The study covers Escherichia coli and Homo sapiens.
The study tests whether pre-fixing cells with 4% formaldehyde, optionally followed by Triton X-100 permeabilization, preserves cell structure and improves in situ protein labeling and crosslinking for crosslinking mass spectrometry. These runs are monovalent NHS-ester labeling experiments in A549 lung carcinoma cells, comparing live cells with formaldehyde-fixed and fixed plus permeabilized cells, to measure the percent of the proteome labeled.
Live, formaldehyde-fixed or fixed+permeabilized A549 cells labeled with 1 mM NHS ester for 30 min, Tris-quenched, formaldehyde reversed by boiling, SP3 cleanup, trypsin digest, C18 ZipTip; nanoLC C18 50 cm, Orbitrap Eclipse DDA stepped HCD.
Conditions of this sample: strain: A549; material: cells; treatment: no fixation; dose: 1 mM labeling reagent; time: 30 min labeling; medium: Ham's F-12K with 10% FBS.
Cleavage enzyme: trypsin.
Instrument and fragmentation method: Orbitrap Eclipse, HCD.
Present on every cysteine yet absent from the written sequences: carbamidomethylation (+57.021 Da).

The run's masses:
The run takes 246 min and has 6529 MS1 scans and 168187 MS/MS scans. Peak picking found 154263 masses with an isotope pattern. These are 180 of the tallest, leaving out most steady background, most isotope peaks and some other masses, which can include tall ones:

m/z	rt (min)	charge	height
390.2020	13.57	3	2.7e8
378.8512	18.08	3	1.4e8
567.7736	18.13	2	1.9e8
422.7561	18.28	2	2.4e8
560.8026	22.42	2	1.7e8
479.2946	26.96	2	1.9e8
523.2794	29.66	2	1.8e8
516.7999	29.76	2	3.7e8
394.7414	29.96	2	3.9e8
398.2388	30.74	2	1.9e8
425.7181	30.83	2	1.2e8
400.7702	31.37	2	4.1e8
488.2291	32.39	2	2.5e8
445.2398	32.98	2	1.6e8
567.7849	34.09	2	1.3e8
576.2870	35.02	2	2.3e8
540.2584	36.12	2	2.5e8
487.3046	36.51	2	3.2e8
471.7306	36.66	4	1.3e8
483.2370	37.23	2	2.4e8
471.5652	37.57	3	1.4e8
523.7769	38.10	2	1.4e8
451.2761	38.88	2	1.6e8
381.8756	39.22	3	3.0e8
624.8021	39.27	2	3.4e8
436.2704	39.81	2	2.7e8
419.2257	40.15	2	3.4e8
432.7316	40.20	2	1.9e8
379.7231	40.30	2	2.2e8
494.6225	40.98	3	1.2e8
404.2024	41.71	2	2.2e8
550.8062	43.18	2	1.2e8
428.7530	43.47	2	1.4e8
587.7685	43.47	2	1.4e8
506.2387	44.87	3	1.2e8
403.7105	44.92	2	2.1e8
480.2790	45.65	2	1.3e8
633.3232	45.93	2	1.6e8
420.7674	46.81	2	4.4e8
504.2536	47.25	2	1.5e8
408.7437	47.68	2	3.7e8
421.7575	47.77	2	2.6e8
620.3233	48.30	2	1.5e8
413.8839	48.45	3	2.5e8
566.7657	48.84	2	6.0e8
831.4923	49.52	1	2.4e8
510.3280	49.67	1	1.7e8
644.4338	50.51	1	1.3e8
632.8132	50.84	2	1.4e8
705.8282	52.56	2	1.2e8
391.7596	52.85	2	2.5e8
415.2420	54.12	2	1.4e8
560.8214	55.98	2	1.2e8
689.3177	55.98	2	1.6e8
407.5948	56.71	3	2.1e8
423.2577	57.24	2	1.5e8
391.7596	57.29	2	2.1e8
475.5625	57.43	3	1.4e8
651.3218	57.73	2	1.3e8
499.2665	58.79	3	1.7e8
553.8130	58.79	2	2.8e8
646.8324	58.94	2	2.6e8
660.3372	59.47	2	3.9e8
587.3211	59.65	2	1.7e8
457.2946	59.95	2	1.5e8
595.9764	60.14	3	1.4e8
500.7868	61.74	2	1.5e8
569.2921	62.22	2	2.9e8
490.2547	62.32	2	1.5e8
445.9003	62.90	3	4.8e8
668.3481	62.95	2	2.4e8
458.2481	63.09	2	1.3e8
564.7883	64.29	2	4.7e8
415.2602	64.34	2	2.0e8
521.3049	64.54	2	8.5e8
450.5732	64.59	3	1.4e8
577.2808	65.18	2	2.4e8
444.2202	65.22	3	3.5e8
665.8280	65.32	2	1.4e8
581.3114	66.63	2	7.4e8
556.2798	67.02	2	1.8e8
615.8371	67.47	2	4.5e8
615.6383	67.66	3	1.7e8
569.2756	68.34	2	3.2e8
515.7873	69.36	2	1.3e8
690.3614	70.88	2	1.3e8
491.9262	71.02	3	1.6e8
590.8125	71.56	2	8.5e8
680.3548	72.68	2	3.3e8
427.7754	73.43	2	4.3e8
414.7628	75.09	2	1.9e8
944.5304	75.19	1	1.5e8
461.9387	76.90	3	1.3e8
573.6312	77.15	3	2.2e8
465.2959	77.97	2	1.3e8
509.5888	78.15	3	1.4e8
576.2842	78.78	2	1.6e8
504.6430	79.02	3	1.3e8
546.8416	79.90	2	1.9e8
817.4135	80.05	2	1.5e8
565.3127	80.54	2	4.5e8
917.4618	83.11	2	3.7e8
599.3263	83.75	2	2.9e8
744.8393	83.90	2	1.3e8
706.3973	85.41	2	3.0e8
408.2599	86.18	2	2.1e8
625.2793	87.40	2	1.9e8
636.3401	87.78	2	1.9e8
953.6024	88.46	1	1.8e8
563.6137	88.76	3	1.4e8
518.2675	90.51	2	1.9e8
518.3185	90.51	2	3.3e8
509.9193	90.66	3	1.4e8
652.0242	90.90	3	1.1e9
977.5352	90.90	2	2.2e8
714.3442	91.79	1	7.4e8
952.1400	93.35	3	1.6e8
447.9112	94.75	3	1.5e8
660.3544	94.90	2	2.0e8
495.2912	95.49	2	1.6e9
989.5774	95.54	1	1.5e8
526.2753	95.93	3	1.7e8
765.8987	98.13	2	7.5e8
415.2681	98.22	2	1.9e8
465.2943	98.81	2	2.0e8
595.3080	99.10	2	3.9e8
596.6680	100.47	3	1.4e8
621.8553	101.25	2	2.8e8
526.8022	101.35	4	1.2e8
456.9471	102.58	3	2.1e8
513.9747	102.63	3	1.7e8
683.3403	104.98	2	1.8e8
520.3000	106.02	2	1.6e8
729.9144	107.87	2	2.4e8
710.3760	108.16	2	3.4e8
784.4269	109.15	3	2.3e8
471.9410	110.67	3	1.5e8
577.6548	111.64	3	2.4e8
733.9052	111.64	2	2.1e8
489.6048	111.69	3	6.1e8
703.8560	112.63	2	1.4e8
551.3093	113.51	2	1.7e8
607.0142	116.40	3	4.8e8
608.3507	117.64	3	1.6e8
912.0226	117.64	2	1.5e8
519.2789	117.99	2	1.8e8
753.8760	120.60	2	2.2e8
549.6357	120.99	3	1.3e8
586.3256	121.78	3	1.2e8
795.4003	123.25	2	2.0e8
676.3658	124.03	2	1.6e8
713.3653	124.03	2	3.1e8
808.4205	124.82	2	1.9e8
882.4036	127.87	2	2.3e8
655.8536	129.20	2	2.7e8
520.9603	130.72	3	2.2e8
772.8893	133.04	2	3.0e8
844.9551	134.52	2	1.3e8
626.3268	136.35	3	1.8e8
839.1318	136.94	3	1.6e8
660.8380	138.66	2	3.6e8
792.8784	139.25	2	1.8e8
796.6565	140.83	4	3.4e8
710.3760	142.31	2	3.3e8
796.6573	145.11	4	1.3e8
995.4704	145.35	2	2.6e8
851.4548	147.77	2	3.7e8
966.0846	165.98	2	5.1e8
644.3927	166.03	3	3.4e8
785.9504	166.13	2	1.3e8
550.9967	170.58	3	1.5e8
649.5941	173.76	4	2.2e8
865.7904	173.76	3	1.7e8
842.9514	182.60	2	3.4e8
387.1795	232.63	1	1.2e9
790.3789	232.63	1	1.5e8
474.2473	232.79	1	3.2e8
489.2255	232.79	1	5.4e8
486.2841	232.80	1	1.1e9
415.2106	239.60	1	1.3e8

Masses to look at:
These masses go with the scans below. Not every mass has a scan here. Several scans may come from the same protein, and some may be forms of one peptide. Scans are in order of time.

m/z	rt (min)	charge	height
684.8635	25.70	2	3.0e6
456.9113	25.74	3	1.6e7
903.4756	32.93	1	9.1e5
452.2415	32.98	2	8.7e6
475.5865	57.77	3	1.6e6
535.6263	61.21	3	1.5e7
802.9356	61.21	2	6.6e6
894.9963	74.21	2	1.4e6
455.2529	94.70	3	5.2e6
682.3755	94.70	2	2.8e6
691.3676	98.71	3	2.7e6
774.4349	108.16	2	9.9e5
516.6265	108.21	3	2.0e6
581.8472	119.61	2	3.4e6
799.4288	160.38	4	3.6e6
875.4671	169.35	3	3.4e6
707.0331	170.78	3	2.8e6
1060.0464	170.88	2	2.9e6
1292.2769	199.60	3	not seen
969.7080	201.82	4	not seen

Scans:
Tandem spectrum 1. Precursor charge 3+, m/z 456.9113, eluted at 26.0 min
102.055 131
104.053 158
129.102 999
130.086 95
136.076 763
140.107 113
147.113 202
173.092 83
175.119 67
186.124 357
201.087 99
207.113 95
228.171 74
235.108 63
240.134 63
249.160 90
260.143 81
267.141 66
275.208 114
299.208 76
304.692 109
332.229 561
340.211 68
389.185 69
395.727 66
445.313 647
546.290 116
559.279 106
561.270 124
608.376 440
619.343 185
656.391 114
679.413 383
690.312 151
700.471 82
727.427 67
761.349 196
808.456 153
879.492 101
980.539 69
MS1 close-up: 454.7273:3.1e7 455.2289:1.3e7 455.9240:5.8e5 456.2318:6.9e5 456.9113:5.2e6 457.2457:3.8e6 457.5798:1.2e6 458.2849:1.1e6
Peak labels: [(102.055, "Imm-E"), (104.053, "Imm-M"), (129.102, "y1-H2O"), (130.086, "y1-NH3"), (136.076, "Imm-Y"), (147.113, "y1"), (173.092, "int(TA)"), (186.124, "int(GK)"), (201.087, "int(AE)"), (207.113, "int(AY-CO)"), (235.108, "int(AY)"), (260.143, "b2"), (275.208, "y2"), (299.208, "int(LGK)"), (304.692, "y5²⁺"), (332.229, "y3"), (340.211, "y6²⁺"), (389.185, "b3"), (395.727, "y7-H2O²⁺"), (445.313, "y4"), (546.290, "y10-H2O²⁺"), (561.270, "b5"), (608.376, "y5"), (619.343, "y11²⁺"), (679.413, "y6"), (690.312, "b6"), (761.349, "b7"), (808.456, "y7"), (879.492, "y8"), (980.539, "y9")]
Call: MKETAEAYLGKK
Certainty: 0.99

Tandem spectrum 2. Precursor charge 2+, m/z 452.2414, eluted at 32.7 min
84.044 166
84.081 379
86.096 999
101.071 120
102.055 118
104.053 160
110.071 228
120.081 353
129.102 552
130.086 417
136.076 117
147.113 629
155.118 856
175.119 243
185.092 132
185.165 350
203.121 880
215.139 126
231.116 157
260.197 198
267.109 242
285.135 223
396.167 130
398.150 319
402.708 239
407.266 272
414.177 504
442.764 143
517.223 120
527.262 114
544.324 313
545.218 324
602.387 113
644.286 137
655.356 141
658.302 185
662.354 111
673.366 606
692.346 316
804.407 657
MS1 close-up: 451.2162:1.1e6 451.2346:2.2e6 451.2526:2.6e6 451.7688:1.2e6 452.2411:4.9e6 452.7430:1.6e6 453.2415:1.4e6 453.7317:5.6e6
Peak labels: [(84.044, "Imm-E-H2O"), (84.081, "Imm-K-NH3"), (86.096, "Imm-L/I"), (102.055, "Imm-E"), (104.053, "Imm-M"), (110.071, "Imm-H"), (120.081, "Imm-F"), (129.102, "y1-H2O"), (130.086, "y1-NH3"), (147.113, "y1"), (203.121, "a2"), (231.116, "b2"), (260.197, "y2"), (267.109, "int(EH)"), (285.135, "int(HF)"), (396.167, "int(EHF-H2O)"), (398.150, "int(MEH)"), (402.708, "y6²⁺"), (407.266, "y3"), (414.177, "int(EHF)"), (527.262, "int(EHFI)"), (544.324, "y4"), (545.218, "int(MEHF)"), (644.286, "b5"), (655.356, "y5-H2O"), (673.366, "y5"), (804.407, "y6")]
Call: VMEHFIK
Certainty: 0.99

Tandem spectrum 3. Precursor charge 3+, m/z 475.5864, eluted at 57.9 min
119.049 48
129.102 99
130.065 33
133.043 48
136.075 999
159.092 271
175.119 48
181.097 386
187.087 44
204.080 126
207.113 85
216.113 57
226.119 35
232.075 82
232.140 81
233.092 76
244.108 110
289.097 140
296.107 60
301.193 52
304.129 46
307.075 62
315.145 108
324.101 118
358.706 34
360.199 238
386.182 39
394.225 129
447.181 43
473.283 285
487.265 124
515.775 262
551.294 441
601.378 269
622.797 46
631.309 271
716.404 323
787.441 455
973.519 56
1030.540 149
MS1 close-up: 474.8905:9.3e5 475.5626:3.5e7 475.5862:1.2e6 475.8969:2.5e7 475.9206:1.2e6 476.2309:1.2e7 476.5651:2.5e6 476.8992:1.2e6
Peak labels: [(129.102, "y1-H2O"), (136.075, "Imm-Y"), (631.309, "b11-NH3²⁺")]
Call: MKETAEAYLGK[+56.0262]K
Certainty: 0.20
Competing matches: MKETAEAYLGKK[+56.0262], 0.15; another sequence or form, 0.65
Too few site-determining ions to place the modification firmly.

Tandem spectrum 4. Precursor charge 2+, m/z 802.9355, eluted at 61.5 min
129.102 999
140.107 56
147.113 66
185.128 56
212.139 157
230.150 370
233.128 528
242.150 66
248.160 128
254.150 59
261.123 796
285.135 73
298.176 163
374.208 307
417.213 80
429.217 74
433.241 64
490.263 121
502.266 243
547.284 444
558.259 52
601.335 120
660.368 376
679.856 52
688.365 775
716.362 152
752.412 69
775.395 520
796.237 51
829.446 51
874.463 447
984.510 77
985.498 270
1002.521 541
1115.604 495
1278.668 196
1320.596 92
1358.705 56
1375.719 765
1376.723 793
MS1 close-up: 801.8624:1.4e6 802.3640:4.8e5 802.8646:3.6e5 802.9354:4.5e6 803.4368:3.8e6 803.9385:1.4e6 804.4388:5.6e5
Peak labels: [(129.102, "y1-H2O"), (147.113, "y1"), (212.139, "b2-H2O"), (230.150, "b2"), (233.128, "int(PY-CO)"), (242.150, "int(IQ)"), (248.160, "y2"), (261.123, "int(PY)"), (374.208, "int(PYI)"), (433.241, "y4"), (490.263, "b4"), (502.266, "int(PYIQ)"), (547.284, "y6"), (601.335, "int(PYIQV)"), (660.368, "y7"), (679.856, "y13-NH3²⁺"), (688.365, "y13²⁺"), (716.362, "int(PYIQVD)"), (752.412, "y14²⁺"), (775.395, "y8"), (874.463, "y9"), (984.510, "y10-H2O"), (985.498, "y10-NH3"), (1002.521, "y10"), (1115.604, "b10"), (1278.668, "y12"), (1358.705, "y13-NH3"), (1375.719, "y13"), (1376.723, "y13+i")]
Call: TKPYIQVDIGGGQTK
Certainty: 0.99

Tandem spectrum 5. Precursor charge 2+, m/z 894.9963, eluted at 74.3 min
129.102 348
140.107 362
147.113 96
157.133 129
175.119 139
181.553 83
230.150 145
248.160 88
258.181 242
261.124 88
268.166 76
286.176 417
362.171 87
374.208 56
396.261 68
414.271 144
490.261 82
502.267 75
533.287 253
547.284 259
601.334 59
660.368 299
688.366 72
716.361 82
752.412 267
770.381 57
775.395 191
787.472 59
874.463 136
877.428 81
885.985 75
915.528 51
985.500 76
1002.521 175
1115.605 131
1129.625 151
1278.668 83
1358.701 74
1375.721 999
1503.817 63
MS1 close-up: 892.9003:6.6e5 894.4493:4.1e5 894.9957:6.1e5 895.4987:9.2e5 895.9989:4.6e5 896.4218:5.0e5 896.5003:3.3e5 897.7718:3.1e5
Against scan 4, the neutral mass is about 184.12 Da heavier. Recurring here: scan 4's y7, y8, y9, y10, y12, y13, y13²⁺ and y14²⁺. Shifted by that mass: that scan's b2 to 414.271 (b3 here).
Peak labels: [(129.102, "y1-H2O"), (147.113, "y1"), (157.133, "a1"), (230.150, "y2-H2O"), (248.160, "y2"), (258.181, "a2"), (261.124, "int(PY)"), (268.166, "b2-H2O"), (286.176, "b2"), (374.208, "int(PYI)"), (396.261, "b3-H2O"), (414.271, "b3"), (490.261, "y5"), (502.267, "int(PYIQ)"), (547.284, "y6"), (601.334, "int(PYIQV)"), (660.368, "y7"), (688.366, "y13²⁺"), (716.361, "int(PYIQVD)"), (752.412, "y14²⁺"), (775.395, "y8"), (787.472, "b6"), (874.463, "y9"), (885.985, "prec-H2O²⁺"), (915.528, "b7"), (985.500, "y10-NH3"), (1002.521, "y10"), (1115.605, "y11"), (1129.625, "b9"), (1278.668, "y12"), (1358.701, "y13-NH3"), (1375.721, "y13"), (1503.817, "y14")]
Call: K[+56.0262]TKPYIQVDIGGGQTK
Certainty: 0.80
Competing matches: [+56.0262]-KTKPYIQVDIGGGQTK, 0.10
Too few site-determining ions to place the modification firmly.

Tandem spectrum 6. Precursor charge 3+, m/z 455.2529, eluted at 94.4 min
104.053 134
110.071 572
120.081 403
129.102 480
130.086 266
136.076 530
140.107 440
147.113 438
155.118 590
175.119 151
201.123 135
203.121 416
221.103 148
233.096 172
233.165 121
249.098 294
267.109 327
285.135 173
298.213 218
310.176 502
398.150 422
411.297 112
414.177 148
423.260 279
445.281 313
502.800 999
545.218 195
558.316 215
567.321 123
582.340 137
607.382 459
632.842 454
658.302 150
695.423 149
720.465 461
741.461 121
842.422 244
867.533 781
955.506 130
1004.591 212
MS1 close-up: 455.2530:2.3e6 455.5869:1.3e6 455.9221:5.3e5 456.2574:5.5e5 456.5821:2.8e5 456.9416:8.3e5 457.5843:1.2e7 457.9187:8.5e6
Compared with scan 2, the neutral mass is about 460.27 Da heavier. Recurring here: scan 2's y1. Moved by the same mass, divided by the ion's charge: that scan's y2 to 720.465 (y5 here), y3 to 867.533 (y6 here), y4 to 1004.591 (y7 here), y6²⁺ to 632.842 (y9²⁺ here).
Peak labels: [(104.053, "Imm-M"), (110.071, "Imm-H"), (120.081, "Imm-F"), (129.102, "y1-H2O"), (130.086, "y1-NH3"), (136.076, "Imm-Y"), (147.113, "y1"), (203.121, "a2"), (249.098, "int(EH-H2O)"), (267.109, "int(EH)"), (285.135, "int(HF)"), (298.213, "int(IK[+56.0262])"), (310.176, "y2"), (398.150, "int(MEH)"), (411.297, "int(IK[+56.0262]L)"), (414.177, "int(EHF)"), (423.260, "y3"), (445.281, "int(FIK[+56.0262])"), (502.800, "y7²⁺"), (545.218, "int(MEHF)"), (558.316, "y8-H2O²⁺"), (567.321, "y8²⁺"), (582.340, "int(HFIK[+56.0262])"), (607.382, "y4"), (632.842, "y9²⁺"), (720.465, "y5"), (867.533, "y6"), (1004.591, "y7")]
Call: VMEHFIK[+56.0262]LYK
Certainty: 0.90

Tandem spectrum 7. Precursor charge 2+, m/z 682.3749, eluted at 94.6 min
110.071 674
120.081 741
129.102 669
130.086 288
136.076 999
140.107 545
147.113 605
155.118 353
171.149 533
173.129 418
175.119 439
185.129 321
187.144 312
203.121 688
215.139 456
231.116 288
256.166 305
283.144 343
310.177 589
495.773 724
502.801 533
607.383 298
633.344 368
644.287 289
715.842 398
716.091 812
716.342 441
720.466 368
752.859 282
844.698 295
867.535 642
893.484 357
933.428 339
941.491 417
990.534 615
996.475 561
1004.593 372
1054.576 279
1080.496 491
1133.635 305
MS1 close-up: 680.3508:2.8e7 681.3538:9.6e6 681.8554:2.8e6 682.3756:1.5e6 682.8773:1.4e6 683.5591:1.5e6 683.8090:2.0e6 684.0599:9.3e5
Same neutral mass as scan 6, at another charge and at about the same time. Recurring here: scan 6's y1, y2, y4, y5, y6, y7 and y7²⁺.
Peak labels: [(110.071, "Imm-H"), (120.081, "Imm-F"), (129.102, "y1-H2O"), (130.086, "y1-NH3"), (136.076, "Imm-Y"), (147.113, "y1"), (203.121, "a2"), (231.116, "b2"), (310.177, "y2"), (502.801, "y7²⁺"), (607.383, "y4"), (644.287, "b5"), (720.466, "y5"), (867.535, "y6"), (941.491, "b7"), (1004.593, "y7"), (1054.576, "b8"), (1133.635, "y8")]
Call: VMEHFIK[+56.0262]LYK
Certainty: 0.90

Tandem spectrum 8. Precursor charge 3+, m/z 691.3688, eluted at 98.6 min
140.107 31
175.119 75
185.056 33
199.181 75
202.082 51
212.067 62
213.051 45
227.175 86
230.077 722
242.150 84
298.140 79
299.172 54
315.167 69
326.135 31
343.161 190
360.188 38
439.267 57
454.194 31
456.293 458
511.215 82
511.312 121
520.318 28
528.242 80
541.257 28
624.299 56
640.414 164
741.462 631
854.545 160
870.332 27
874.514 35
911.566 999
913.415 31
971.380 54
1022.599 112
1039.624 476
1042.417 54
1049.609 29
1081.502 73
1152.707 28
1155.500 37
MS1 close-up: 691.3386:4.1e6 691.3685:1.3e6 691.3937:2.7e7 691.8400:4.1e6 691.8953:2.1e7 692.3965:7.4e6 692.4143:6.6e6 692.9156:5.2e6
Peak labels: [(175.119, "y1"), (541.257, "y9²⁺"), (874.514, "b8-H2O"), (913.415, "y7"), (1081.502, "y9")]
Call: K[+56.0262]VTHAVVTVPAYFNDAQR
Certainty: 0.30
Competing matches: another sequence or form, 0.70

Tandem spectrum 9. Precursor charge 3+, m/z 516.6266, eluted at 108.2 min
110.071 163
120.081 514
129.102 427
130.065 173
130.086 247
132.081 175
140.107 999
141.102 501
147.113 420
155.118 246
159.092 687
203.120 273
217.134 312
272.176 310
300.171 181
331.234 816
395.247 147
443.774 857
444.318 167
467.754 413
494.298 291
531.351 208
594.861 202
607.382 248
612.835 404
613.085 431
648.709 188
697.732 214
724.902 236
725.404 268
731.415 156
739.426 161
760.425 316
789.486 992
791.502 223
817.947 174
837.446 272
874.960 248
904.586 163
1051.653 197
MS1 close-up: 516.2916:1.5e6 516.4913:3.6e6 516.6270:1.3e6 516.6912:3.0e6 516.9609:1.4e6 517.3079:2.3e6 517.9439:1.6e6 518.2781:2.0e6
Against scan 6, the neutral mass is about 184.12 Da heavier. Recurring here: scan 6's y1. Shifted by that mass: that scan's y2 to 494.298 (y3 here), y3 to 607.382 (y4 here), y4 to 791.502 (y5 here), y5 to 904.586 (y6 here), y6 to 1051.653 (y7 here).
Peak labels: [(110.071, "Imm-H"), (120.081, "Imm-F"), (129.102, "y1-H2O"), (130.086, "y1-NH3"), (147.113, "y1"), (203.120, "a2"), (331.234, "y2"), (494.298, "y3"), (594.861, "y8²⁺"), (607.382, "y4"), (724.902, "y10²⁺"), (725.404, "y10²⁺+i"), (791.502, "y5"), (904.586, "y6"), (1051.653, "y7")]
Call: VMEHFIK[+56.0262]LYK[+56.0262]K
Certainty: 0.90

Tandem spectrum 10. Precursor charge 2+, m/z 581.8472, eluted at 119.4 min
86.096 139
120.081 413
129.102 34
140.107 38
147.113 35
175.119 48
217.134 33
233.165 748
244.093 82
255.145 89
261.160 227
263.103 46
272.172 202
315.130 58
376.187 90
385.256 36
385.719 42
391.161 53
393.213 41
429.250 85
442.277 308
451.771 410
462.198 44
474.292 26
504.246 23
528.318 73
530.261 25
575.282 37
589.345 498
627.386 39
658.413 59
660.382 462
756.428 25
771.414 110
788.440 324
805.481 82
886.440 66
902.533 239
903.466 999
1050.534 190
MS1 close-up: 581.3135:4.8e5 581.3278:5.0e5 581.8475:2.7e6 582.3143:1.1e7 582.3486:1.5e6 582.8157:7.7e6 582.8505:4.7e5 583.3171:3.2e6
Peak labels: [(86.096, "Imm-L/I"), (120.081, "Imm-F"), (129.102, "y1-H2O"), (147.113, "y1"), (233.165, "a2"), (261.160, "b2"), (429.250, "int(PFK[+56.0262])"), (451.771, "y7²⁺"), (474.292, "y4"), (528.318, "int(PFK[+56.0262]V)"), (627.386, "int(PFK[+56.0262]VV)"), (658.413, "y5"), (756.428, "int(PFK[+56.0262]VVE)"), (805.481, "y6"), (902.533, "y7")]
Call: FLPFK[+56.0262]VVEK
Certainty: 0.90

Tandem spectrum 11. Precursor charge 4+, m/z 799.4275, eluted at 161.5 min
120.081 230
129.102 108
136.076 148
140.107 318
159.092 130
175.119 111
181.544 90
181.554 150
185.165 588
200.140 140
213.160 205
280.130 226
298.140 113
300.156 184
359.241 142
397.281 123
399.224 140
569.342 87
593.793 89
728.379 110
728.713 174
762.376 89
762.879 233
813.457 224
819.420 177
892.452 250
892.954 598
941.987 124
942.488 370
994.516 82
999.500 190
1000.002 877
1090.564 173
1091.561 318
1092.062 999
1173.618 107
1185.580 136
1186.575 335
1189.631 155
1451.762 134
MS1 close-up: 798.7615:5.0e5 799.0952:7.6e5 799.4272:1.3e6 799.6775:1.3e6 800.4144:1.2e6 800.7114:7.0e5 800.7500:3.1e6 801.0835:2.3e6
Peak labels: [(136.076, "Imm-Y"), (159.092, "Imm-W"), (175.119, "y1"), (185.165, "a2"), (213.160, "b2"), (300.156, "int(EGI)"), (359.241, "y2"), (399.224, "b4"), (813.457, "y6"), (994.516, "y26³⁺"), (1090.564, "y8"), (1091.561, "y8+i"), (1173.618, "b12"), (1189.631, "y9"), (1451.762, "y11")]
Call: LVEGILHAPDAGWGNLVYVVNYPKDNK[+56.0262]R with an M+1 precursor
Certainty: 0.25
Competing matches: LVEGILHAPDAGWGNLVYVVNYPK[+56.0262]DNKR with an M+1 precursor, 0.10; another sequence or form, 0.65
Too few site-determining ions to place the modification firmly.

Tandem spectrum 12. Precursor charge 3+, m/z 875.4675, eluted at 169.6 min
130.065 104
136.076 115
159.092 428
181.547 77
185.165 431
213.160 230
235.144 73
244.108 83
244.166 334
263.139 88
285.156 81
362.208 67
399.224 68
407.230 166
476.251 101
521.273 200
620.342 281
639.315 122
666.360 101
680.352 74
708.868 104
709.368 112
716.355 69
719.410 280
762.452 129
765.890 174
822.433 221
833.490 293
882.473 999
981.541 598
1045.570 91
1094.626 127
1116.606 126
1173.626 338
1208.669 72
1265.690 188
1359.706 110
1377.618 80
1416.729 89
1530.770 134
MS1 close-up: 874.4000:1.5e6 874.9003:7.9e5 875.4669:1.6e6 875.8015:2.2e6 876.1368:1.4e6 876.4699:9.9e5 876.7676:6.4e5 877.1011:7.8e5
Peak labels: [(136.076, "Imm-Y"), (159.092, "Imm-W"), (185.165, "a2"), (213.160, "b2"), (235.144, "int(VY-CO)"), (244.108, "int(GW)"), (244.166, "y2"), (263.139, "int(VY)"), (285.156, "int(GNL)"), (362.208, "int(VYV)"), (399.224, "b4"), (407.230, "y3"), (476.251, "int(YVVN)"), (521.273, "y4"), (620.342, "y5"), (680.352, "b13²⁺"), (708.868, "b14²⁺"), (709.368, "b14²⁺+i"), (719.410, "y6"), (762.452, "b7"), (765.890, "b15²⁺"), (822.433, "b16²⁺"), (833.490, "b8"), (882.473, "y7"), (981.541, "y8"), (1045.570, "b10"), (1094.626, "y9"), (1116.606, "b11"), (1173.626, "b12"), (1208.669, "y10"), (1265.690, "y11"), (1359.706, "b13"), (1416.729, "b14"), (1530.770, "b15")]
Call: LVEGILHAPDAGWGNLVYVVNYPK
Certainty: 0.99

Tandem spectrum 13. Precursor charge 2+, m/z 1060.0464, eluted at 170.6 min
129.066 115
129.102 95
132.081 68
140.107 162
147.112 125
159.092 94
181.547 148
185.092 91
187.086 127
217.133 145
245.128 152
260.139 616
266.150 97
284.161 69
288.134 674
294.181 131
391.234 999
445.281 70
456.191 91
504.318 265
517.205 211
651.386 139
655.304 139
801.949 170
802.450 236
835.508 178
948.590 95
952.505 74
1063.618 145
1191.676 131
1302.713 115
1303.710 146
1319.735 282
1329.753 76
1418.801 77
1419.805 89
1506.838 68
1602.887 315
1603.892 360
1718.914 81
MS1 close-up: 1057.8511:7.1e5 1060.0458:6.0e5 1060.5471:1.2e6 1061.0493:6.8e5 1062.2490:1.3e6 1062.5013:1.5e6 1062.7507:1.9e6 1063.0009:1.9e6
Peak labels: [(129.102, "y1-H2O"), (147.112, "y1"), (159.092, "Imm-W"), (185.092, "int(PS)"), (217.133, "int(PF-CO)"), (245.128, "int(PF)"), (260.139, "a2"), (266.150, "int(PSV-H2O)"), (284.161, "int(PSV)"), (288.134, "b2"), (294.181, "y2"), (391.234, "y3"), (445.281, "int(IK[+56.0262]F)"), (504.318, "y4"), (517.205, "b4"), (651.386, "y5"), (655.304, "int(PSVQQD)"), (801.949, "y13²⁺"), (802.450, "y13²⁺+i"), (835.508, "y6"), (948.590, "y7"), (1063.618, "y8"), (1191.676, "y9"), (1302.713, "y10-NH3"), (1303.710, "y10-NH3+i"), (1319.735, "y10"), (1418.801, "y11"), (1419.805, "y11+i"), (1602.887, "y13"), (1603.892, "y13+i")]
Call: TWNDPSVQQDIK[+56.0262]FLPFK
Certainty: 0.90

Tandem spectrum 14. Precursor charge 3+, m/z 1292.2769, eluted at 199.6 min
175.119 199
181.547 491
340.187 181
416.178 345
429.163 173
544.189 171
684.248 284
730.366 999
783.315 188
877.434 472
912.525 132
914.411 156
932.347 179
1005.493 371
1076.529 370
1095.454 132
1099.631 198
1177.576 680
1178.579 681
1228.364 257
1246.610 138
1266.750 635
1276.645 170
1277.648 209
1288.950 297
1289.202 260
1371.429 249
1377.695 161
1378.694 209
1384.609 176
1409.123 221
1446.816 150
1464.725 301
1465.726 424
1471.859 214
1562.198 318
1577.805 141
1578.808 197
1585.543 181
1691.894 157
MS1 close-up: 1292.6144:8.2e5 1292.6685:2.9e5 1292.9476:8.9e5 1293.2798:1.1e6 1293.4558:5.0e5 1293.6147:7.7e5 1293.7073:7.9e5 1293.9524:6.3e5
Peak labels: [(175.119, "y1"), (340.187, "int(EPI)"), (429.163, "int(PSED)"), (544.189, "int(PSEDD)"), (730.366, "y7"), (877.434, "y8"), (932.347, "b8"), (1005.493, "y9"), (1076.529, "y10"), (1177.576, "y11"), (1178.579, "y11+i"), (1276.645, "y12"), (1277.648, "y12+i"), (1377.695, "y13"), (1378.694, "y13+i"), (1384.609, "b12"), (1464.725, "y14"), (1465.726, "y14+i"), (1577.805, "y15"), (1578.808, "y15+i")]
Call: VTEDENDEPIEIPSEDDGTVLLSTVTAQFPGACGLR
Certainty: 0.90

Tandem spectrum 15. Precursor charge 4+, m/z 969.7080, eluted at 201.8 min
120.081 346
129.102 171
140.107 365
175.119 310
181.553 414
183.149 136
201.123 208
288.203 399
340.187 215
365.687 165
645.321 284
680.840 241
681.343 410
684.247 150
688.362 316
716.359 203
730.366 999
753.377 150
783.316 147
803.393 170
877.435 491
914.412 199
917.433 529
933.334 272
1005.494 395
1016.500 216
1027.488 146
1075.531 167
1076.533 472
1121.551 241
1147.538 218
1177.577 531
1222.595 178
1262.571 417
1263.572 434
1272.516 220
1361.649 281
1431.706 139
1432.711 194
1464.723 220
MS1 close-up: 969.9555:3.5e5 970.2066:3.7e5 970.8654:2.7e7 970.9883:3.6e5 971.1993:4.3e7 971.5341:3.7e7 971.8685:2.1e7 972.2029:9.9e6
Compared with scan 14, this peptide measures about 0.99 Da heavier. The peaks in common include that scan's y1, y7, y8, y9, y10, y11 and y14. Shifted by that mass: scan 14's b8 to 933.334.
Peak labels: [(120.081, "Imm-F"), (175.119, "y1"), (201.123, "b2"), (288.203, "y2"), (340.187, "int(EPI)"), (365.687, "y7²⁺"), (680.840, "y13-NH3²⁺"), (730.366, "y7"), (877.435, "y8"), (933.334, "b8"), (1005.494, "y9"), (1076.533, "y10"), (1177.577, "y11"), (1272.516, "b11"), (1464.723, "y14")]
Call: VTEDEN[+0.9840]DEPIEIPSEDDGTVLLSTVTAQFPGACGLR
Certainty: 0.80
Competing matches: another sequence or form, 0.20

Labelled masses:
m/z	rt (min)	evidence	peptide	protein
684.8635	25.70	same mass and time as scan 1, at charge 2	MKETAEAYLGKK	HSPA5
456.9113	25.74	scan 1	MKETAEAYLGKK	HSPA5
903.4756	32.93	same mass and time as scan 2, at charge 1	VMEHFIK	HSPA5
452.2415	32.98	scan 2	VMEHFIK	HSPA5
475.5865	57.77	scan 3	MKETAEAYLGK[+56.0262]K (only a guess)	HSPA5, if the peptide is right
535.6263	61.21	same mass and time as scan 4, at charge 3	TKPYIQVDIGGGQTK	HSPA5
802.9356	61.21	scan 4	TKPYIQVDIGGGQTK	HSPA5
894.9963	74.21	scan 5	K[+56.0262]TKPYIQVDIGGGQTK (site uncertain)	HSPA5
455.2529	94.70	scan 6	VMEHFIK[+56.0262]LYK	HSPA5
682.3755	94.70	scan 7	VMEHFIK[+56.0262]LYK	HSPA5
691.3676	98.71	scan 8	K[+56.0262]VTHAVVTVPAYFNDAQR (only a guess)	HSPA5, if the peptide is right
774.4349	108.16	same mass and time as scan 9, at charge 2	VMEHFIK[+56.0262]LYK[+56.0262]K	HSPA5
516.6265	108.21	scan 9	VMEHFIK[+56.0262]LYK[+56.0262]K	HSPA5
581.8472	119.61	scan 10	FLPFK[+56.0262]VVEK	HSPA5
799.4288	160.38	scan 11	LVEGILHAPDAGWGNLVYVVNYPKDNK[+56.0262]R with an M+1 precursor (only a guess)	TARDBP, if the peptide is right
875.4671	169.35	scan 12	LVEGILHAPDAGWGNLVYVVNYPK	TARDBP
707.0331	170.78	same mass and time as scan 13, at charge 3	TWNDPSVQQDIK[+56.0262]FLPFK	HSPA5
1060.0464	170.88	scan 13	TWNDPSVQQDIK[+56.0262]FLPFK	HSPA5
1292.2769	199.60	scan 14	VTEDENDEPIEIPSEDDGTVLLSTVTAQFPGACGLR	TARDBP
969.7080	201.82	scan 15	VTEDEN[+0.9840]DEPIEIPSEDDGTVLLSTVTAQFPGACGLR (uncertain)	TARDBP, if the peptide is right

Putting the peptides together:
- Scans 1, 2, 4, 5, 6, 7, 9, 10 and 13: 8 peptides of Endoplasmic reticulum chaperone BiP (HSPA5, P11021). These scans cover residues 102-138, 153-164 and 262-272 of its 654 residues. Scans 3 and 8 may belong here too.
- Scans 12 and 14: 2 peptides of TAR DNA-binding protein 43 (TARDBP, Q13148). These scans cover residues 7-42 and 56-79 of its 414 residues. Scans 11 and 15 may belong here too.